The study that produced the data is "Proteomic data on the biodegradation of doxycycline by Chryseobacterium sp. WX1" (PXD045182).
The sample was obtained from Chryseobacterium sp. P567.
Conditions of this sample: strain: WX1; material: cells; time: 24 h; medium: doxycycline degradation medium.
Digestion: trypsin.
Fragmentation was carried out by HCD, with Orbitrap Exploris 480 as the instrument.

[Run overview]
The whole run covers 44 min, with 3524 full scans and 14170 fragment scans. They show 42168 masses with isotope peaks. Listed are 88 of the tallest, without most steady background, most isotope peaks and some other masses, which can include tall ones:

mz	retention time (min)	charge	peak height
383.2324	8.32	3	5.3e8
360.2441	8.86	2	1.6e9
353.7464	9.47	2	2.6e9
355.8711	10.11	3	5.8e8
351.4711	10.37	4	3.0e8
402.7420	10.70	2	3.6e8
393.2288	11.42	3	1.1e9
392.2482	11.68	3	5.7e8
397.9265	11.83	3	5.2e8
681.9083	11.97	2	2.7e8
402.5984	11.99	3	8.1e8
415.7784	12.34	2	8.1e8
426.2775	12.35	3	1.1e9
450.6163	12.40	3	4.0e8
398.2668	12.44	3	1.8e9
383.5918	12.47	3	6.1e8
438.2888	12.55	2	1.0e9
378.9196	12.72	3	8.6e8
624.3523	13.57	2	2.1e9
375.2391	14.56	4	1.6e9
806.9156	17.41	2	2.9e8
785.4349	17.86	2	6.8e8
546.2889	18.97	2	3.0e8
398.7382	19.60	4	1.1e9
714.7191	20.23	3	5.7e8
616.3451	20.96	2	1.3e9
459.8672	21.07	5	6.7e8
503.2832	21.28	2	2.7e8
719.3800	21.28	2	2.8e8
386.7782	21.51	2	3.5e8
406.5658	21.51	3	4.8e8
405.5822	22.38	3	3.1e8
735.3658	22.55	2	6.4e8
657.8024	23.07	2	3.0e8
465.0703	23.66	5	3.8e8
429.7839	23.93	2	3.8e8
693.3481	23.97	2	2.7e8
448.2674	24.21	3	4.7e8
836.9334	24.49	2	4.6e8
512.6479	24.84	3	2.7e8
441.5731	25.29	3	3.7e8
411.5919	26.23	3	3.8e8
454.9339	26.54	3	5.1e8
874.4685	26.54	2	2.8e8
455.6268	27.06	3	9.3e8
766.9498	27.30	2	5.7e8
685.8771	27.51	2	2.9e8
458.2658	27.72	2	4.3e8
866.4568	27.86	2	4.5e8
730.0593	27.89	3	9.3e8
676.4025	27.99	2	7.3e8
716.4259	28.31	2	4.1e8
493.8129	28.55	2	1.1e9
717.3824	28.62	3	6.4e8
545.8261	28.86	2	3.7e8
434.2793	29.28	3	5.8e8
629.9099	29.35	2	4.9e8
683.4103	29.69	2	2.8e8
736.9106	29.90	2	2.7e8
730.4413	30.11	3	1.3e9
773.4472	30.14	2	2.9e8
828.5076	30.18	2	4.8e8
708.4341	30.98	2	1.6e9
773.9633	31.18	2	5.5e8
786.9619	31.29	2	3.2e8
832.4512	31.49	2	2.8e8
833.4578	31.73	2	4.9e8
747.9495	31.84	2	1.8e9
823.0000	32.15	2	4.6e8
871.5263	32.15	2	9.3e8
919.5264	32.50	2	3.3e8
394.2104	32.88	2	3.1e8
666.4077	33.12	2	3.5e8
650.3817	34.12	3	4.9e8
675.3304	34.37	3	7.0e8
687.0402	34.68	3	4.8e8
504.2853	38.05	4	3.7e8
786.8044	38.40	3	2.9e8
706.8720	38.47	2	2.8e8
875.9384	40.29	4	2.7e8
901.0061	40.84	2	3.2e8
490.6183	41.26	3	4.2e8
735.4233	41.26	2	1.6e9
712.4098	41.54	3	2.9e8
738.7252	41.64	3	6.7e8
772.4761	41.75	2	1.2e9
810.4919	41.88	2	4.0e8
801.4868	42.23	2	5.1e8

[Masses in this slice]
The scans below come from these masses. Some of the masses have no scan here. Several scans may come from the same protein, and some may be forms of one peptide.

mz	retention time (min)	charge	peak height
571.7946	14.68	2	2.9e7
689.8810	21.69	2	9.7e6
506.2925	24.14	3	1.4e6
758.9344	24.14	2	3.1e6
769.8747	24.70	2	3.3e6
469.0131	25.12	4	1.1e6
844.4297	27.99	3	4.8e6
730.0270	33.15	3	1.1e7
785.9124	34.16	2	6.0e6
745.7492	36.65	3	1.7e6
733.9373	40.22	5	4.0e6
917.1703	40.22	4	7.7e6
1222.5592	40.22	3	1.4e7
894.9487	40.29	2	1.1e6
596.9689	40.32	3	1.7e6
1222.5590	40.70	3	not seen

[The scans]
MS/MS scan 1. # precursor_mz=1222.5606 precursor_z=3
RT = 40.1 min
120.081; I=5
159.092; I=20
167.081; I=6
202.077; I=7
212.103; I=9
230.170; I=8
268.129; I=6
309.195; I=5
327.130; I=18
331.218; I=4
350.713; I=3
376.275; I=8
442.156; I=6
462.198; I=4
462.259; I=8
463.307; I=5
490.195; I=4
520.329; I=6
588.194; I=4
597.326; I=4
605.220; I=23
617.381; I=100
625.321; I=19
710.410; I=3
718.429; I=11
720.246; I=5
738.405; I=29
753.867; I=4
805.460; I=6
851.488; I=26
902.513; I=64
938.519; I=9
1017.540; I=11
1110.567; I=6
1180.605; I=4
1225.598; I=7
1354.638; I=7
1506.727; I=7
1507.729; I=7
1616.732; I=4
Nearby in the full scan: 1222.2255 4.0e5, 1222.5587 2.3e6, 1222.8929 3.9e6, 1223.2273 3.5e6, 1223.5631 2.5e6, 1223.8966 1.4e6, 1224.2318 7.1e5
Sequence: [TMT6plex]-TMYIISGDDEFDGGGWADPNDYDPSTPGSK[TMT6plex]
ID confidence: 0.99
Fragment ions: y4 = 617.381, y7 = 902.513, b4 = 738.405, b5 = 851.488, int PNDYD = 605.220, Imm-W = 159.092, b3 = 625.321, int DPN = 327.130, y5 = 718.429, y8 = 1017.540, int PN = 212.103, b6 = 938.519, intact tag = 230.170, b2 = 462.259, y1 = 376.275, b9 = 1225.598, y12 M+1 = 1507.729, b10 = 1354.638, y12 = 1506.727, b8 = 1110.567, y3 = 520.329, int DPND = 442.156, y6 = 805.460, y2 = 463.307, Imm-F = 120.081, y4++ = 309.195, b12 = 1616.732, y12++ = 753.867, b1 = 331.218, int PNDY = 490.195, y9 = 1180.605, a3 = 597.326, a4 = 710.410, y5-H2O++ = 350.713

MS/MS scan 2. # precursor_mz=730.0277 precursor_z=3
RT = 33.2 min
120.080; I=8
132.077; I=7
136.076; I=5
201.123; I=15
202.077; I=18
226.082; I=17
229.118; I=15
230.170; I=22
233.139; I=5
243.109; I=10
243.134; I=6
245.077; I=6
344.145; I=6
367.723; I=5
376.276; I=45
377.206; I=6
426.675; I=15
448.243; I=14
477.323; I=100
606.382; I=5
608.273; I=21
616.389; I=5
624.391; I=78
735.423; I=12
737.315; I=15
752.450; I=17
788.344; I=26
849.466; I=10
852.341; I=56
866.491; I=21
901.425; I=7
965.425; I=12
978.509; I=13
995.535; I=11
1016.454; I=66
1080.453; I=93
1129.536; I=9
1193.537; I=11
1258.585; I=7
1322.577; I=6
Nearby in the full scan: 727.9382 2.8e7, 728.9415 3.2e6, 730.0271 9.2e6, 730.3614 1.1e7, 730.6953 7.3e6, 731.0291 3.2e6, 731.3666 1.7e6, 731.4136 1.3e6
Sequence: [TMT6plex]-M[Oxidation]AC[Carbamidomethyl]EDLDIENQFTK[TMT6plex]
ID confidence: 0.99
Fragment ions: y2 = 477.323, b7 = 1080.453, y3 = 624.391, b7-CH4SO = 1016.454, b5 = 852.341, y1 = 376.276, b5-CH4SO = 788.344, intact tag = 230.170, y5 = 866.491, b3 = 608.273, y4 = 752.450, b4 = 737.315, int DL-CO = 201.123, int DL = 229.118, b2 = 448.243, y6-NH3 = 978.509, y4-NH3 = 735.423, b6 = 965.425, y6 = 995.535, b8 = 1193.537, y5-NH3 = 849.466, int NQ = 243.109, b8-CH4SO = 1129.536, Imm-F = 120.080, b9-CH4SO = 1258.585, b6-CH4SO = 901.425, b1 = 377.206, b9 = 1322.577, int IE = 243.134, int ED = 245.077, int DLD = 344.145, y3-H2O = 606.382, y4-H2O++ = 367.723

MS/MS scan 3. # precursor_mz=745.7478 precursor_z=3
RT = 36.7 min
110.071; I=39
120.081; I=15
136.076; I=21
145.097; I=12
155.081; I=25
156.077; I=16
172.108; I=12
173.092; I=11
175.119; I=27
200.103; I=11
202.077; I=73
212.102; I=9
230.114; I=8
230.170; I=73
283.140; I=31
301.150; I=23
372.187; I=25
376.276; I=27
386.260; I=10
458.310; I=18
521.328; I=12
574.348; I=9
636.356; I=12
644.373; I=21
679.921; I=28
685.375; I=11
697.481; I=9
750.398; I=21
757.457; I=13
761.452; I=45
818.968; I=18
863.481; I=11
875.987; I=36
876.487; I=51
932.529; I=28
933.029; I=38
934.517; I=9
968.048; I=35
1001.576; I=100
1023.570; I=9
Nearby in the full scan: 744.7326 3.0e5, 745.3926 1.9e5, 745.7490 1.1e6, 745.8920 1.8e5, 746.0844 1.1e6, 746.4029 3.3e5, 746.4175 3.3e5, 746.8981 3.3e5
Sequence: ATQALNDYK[TMT6plex]PFLGEGILR
ID confidence: 0.99
Fragment ions: y9 = 1001.576, intact tag = 230.170, y13++ M+1 = 876.487, y11++ = 761.452, y14++ M+1 = 933.029, y13++ = 875.987, y15++ = 968.048, b3-H2O = 283.140, y10++ = 679.921, y14++ = 932.529, y1 = 175.119, b4 = 372.187, b2-H2O = 155.081, b3 = 301.150, y6 = 644.373, Imm-Y = 136.076, int NDYK[TMT6plex] = 750.398, y4 = 458.310, y12++ = 818.968, Imm-F = 120.081, y7 = 757.457, int QA-CO = 172.108, a2 = 145.097, int DYK[TMT6plex] = 636.356, int YK[TMT6plex] = 521.328, b2 = 173.092, int QA = 200.103, int TQ-H2O = 212.102, y16-NH3++ = 1023.570, int TQ = 230.114

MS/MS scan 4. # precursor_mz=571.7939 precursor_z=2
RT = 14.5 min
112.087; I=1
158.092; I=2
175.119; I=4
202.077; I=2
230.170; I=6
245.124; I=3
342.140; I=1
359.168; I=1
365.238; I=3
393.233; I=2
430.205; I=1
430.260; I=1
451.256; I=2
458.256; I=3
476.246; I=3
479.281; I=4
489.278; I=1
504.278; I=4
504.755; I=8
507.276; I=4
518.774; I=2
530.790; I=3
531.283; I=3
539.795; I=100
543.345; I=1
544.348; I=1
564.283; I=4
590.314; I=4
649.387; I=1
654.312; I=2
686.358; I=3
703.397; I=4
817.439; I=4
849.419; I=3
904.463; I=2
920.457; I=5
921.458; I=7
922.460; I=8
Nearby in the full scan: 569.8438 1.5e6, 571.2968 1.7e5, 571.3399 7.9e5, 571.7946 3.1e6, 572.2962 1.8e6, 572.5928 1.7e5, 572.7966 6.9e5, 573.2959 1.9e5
Sequence: [TMT6plex]-YNM[Oxidation]LNSR
ID confidence: 0.90
Fragment ions: parent-CH4SO++ = 539.795, intact tag = 230.170, y1 = 175.119, b3-CH4SO = 590.314, b2 = 507.276, a2 = 479.281, b4-CH4SO = 703.397, b5-CH4SO = 817.439, y6-CH4SO = 686.358, a1 = 365.238, y2-NH3 = 245.124, y1-NH3 = 158.092, b1 = 393.233, b3 = 654.312, y3-NH3 = 359.168, y4 = 489.278, Imm-R-NH3 = 112.087

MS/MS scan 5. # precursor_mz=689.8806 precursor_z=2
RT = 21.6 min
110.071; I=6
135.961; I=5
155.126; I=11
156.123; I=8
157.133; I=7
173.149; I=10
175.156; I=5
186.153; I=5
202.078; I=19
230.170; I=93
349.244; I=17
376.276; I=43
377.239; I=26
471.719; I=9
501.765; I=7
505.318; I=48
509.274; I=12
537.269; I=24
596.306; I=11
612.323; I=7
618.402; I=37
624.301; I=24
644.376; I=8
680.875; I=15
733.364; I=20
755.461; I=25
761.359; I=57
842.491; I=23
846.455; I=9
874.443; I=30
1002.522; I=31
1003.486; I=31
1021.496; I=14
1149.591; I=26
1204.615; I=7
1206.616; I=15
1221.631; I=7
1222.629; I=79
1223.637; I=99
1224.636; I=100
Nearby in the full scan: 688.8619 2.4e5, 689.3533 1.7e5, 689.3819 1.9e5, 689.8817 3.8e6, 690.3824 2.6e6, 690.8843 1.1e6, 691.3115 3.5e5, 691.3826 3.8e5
Sequence: [TMT6plex]-FC[Carbamidomethyl]SHIEK[TMT6plex]
ID confidence: 0.99
Fragment ions: intact tag = 230.170, b4 = 761.359, y2 = 505.318, y1 = 376.276, y3 = 618.402, y6 = 1002.522, b6 = 1003.486, b5 = 874.443, b1 = 377.239, y4 = 755.461, b3 = 624.301, b2 = 537.269, y5 = 842.491, a4 = 733.364, a1 = 349.244, parent-H2O++ = 680.875, a2 = 509.274, a3 = 596.306, y6++ = 501.765, Imm-H = 110.071

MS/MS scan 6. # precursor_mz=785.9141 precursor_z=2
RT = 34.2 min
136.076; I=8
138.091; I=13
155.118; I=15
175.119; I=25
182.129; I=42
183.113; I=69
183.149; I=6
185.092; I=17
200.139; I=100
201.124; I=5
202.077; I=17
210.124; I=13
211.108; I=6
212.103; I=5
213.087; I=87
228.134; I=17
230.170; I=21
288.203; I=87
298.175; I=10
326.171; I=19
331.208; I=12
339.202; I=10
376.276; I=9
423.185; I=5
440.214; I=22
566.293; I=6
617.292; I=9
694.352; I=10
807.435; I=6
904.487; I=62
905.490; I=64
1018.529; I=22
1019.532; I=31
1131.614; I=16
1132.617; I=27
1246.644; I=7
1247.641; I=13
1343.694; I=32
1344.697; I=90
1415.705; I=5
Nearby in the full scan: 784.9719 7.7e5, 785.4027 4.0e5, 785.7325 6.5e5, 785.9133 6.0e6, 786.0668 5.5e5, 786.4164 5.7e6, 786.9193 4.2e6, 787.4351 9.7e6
Sequence: QVPDINPLQYDIR
ID confidence: 0.99
Fragment ions: a2 = 200.139, y2 = 288.203, int PD = 213.087, y7 M+1 = 905.490, y7 = 904.487, y11 = 1343.694, y1 = 175.119, b4 = 440.214, y8 = 1018.529, int PDI = 326.171, int PD-CO = 185.092, b2 = 228.134, y9 = 1131.614, b2-H2O = 210.124, y5 = 694.352, int PLQ = 339.202, int PLQYD = 617.292, Imm-Y = 136.076, y10 = 1246.644, y6 = 807.435, y4 = 566.293, b2-NH3 = 211.108, int NP = 212.103, b4-NH3 = 423.185

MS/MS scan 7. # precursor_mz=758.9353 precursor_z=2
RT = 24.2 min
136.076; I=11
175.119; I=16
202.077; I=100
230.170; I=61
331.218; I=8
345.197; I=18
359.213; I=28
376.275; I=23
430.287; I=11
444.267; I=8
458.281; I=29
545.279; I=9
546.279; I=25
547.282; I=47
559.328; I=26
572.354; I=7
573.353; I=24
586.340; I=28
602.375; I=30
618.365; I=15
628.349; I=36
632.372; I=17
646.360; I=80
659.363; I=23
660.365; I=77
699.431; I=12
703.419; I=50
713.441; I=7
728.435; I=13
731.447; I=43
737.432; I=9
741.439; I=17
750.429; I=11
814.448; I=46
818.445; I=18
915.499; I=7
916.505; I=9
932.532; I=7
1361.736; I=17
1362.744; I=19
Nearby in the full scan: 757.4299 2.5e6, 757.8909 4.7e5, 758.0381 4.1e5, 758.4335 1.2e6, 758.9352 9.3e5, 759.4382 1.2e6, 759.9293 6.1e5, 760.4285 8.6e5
Sequence: [TMT6plex]-EVQIN[Deamidated]TPEK[TMT6plex]
ID confidence: 0.99
Fragment ions: intact tag = 230.170, y4 = 703.419, b5 = 814.448, y3 = 602.375, b2 = 458.281, b1 = 359.213, b3 = 586.340, y1 = 376.275, y5 = 818.445, parent-NH3++ = 750.429, a2 = 430.287, a1 = 331.218, b6 = 915.499

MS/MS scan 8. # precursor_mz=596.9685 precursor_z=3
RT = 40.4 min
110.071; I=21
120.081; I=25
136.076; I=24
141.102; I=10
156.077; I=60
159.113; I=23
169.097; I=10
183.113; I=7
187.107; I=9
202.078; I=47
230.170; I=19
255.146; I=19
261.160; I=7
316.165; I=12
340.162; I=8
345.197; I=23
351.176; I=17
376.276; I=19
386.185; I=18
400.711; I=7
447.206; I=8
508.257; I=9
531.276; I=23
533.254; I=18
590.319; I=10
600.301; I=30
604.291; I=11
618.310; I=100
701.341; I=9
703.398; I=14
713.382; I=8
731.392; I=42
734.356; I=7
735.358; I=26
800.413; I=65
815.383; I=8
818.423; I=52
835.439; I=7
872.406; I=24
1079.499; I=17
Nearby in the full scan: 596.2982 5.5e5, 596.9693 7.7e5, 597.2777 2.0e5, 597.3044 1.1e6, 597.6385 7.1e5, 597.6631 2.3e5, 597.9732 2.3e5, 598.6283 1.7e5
Sequence: [TMT6plex]-DWSISVGGGPAFMVH
ID confidence: 0.99
Fragment ions: b3 = 618.310, b5-H2O = 800.413, y1 = 156.077, b5 = 818.423, b4 = 731.392, b3-H2O = 600.301, Imm-F = 120.081, y9 = 872.406, b1 = 345.197, int SV-CO = 159.113, b2 = 531.276, Imm-H = 110.071, intact tag = 230.170, y2 = 255.146, y4 = 533.254, y3 = 386.185, y6++ = 351.176, a4 = 703.398, int PAF = 316.165, y5 = 604.291, int PA = 169.097, a3 = 590.319, int PA-CO = 141.102, y6 = 701.341, int SV = 187.107, b4-H2O = 713.382, int PAFM = 447.206, y8 = 815.383

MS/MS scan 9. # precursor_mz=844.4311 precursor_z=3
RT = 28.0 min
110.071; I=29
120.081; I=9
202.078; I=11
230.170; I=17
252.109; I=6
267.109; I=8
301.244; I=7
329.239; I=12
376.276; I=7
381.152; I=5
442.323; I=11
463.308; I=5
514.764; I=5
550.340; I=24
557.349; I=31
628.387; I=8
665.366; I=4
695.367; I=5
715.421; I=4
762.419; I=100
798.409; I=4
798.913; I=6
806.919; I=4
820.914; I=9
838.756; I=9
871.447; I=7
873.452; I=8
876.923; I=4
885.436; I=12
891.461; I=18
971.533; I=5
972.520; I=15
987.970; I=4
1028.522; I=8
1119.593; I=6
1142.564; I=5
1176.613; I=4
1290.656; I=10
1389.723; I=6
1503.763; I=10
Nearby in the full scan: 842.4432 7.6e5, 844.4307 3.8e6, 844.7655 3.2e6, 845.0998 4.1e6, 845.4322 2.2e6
Sequence: [TMT6plex]-VLN[Deamidated]ASEQFGNVNHEPDSSK[TMT6plex]
ID confidence: 0.99
Fragment ions: y5 = 762.419, b3 = 557.349, Imm-H = 110.071, y3 = 550.340, y6 = 891.461, intact tag = 230.170, b7 = 972.520, b1 = 329.239, b14++ = 885.436, b2 = 442.323, b10 = 1290.656, b12 = 1503.763, b13++ = 820.914, Imm-F = 120.081, parent-NH3+++ = 838.756, y7 = 1028.522, int HE = 267.109, y6-H2O = 873.452, b4 = 628.387, y1 = 376.276, a1 = 301.244, b11 = 1389.723, int NH = 252.109, b8 = 1119.593, y8 = 1142.564, y7++ = 514.764, y2 = 463.308, int NHE = 381.152, b14-NH3++ = 876.923, y4 = 665.366, b9 = 1176.613, b5 = 715.421, y16++ = 987.970

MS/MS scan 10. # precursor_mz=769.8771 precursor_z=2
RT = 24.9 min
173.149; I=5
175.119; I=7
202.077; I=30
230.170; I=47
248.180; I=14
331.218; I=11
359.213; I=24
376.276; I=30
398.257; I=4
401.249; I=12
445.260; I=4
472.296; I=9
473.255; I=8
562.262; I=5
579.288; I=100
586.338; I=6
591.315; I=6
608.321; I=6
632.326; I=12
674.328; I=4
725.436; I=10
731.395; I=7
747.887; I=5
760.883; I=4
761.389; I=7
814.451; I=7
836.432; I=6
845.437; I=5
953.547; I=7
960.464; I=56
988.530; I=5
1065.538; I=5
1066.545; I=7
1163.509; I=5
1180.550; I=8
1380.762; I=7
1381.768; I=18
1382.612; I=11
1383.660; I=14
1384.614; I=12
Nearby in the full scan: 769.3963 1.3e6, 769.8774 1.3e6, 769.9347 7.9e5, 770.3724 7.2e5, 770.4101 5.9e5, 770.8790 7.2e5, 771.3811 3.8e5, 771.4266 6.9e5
Sequence: [TMT6plex]-ELC[Carbamidomethyl]VNDPYSGR
ID confidence: 0.95
Fragment ions: y5 = 579.288, b6 = 960.464, intact tag = 230.170, b1 = 359.213, b3 = 632.326, a1 = 331.218, b2 = 472.296, y10 = 1180.550, y1 = 175.119, b4 = 731.395, y10-NH3 = 1163.509, b5 = 845.437, y5-NH3 = 562.262

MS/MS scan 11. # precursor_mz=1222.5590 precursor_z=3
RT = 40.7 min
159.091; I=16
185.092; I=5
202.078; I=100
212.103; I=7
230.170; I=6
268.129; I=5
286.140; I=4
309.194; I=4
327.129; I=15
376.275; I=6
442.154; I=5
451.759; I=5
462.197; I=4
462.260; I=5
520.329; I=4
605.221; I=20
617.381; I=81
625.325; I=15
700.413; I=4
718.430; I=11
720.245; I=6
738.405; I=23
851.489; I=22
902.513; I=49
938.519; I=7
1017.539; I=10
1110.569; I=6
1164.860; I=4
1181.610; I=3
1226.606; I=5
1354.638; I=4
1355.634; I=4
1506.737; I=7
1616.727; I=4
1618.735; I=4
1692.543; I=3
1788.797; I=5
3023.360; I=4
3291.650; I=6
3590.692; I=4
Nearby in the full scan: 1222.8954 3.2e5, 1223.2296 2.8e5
The same precursor as scan 1. Recurring here: that scan's y1, y3, y4, y4++, y5, y7, y8 and y12.
Sequence: [TMT6plex]-TMYIISGDDEFDGGGWADPNDYDPSTPGSK[TMT6plex]
ID confidence: 0.99
Fragment ions: y4 = 617.381, y7 = 902.513, b4 = 738.405, b5 = 851.489, int PNDYD = 605.221, Imm-W = 159.091, int DPN = 327.129, b3 = 625.325, y5 = 718.430, y8 = 1017.539, y12 = 1506.737, int PN = 212.103, b6 = 938.519, intact tag = 230.170, y1 = 376.275, b8 = 1110.569, b2 = 462.260, y7++ = 451.759, int PST-H2O = 268.129, int PS = 185.092, int DPND = 442.154, b12 = 1616.727, y4++ = 309.194, b10 M+1 = 1355.634, y3 = 520.329, int PST = 286.140, y5-H2O = 700.413, b10 = 1354.638

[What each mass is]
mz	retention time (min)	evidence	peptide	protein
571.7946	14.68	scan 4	[TMT6plex]-YNM[Oxidation]LNSR	OmpA family protein (A0A411DK75)
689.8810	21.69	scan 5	[TMT6plex]-FC[Carbamidomethyl]SHIEK[TMT6plex]	Oleate hydratase (A0A411DJC5)
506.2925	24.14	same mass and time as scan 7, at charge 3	[TMT6plex]-EVQIN[Deamidated]TPEK[TMT6plex]	Oleate hydratase (A0A411DJC5)
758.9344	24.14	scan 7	[TMT6plex]-EVQIN[Deamidated]TPEK[TMT6plex]	Oleate hydratase (A0A411DJC5)
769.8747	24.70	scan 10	[TMT6plex]-ELC[Carbamidomethyl]VNDPYSGR	Oleate hydratase (A0A411DJC5)
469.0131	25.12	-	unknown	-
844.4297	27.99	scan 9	[TMT6plex]-VLN[Deamidated]ASEQFGNVNHEPDSSK[TMT6plex]	Oleate hydratase (A0A411DJC5)
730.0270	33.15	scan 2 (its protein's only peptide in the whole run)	[TMT6plex]-M[Oxidation]AC[Carbamidomethyl]EDLDIENQFTK[TMT6plex]	META domain-containing protein (A0A411DPZ2) (rests on one peptide)
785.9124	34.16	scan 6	QVPDINPLQYDIR	Oleate hydratase (A0A411DJC5)
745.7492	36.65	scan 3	ATQALNDYK[TMT6plex]PFLGEGILR	Oleate hydratase (A0A411DJC5)
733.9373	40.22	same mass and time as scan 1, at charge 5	[TMT6plex]-TMYIISGDDEFDGGGWADPNDYDPSTPGSK[TMT6plex]	OmpA family protein (A0A411DK75)
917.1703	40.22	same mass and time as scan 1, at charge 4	[TMT6plex]-TMYIISGDDEFDGGGWADPNDYDPSTPGSK[TMT6plex]	OmpA family protein (A0A411DK75)
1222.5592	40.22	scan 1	[TMT6plex]-TMYIISGDDEFDGGGWADPNDYDPSTPGSK[TMT6plex]	OmpA family protein (A0A411DK75)
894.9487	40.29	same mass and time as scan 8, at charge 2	[TMT6plex]-DWSISVGGGPAFMVH	OmpA family protein (A0A411DK75)
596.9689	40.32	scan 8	[TMT6plex]-DWSISVGGGPAFMVH	OmpA family protein (A0A411DK75)
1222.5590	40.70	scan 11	[TMT6plex]-TMYIISGDDEFDGGGWADPNDYDPSTPGSK[TMT6plex]	OmpA family protein (A0A411DK75)

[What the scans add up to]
- Scans 1, 4, 8 and 11: 3 peptides of OmpA family protein (EU348_05915, A0A411DK75, Chryseobacterium indologenes). These scans cover residues 54-68 and 224-260 of its 371 residues.
- Scans 3, 5, 6, 7, 9 and 10: 6 peptides of Oleate hydratase (EU348_03940, A0A411DJC5, Chryseobacterium indologenes). These scans cover residues 11-38, 380-386, 407-417, 570-582 and 587-604 of its 642 residues.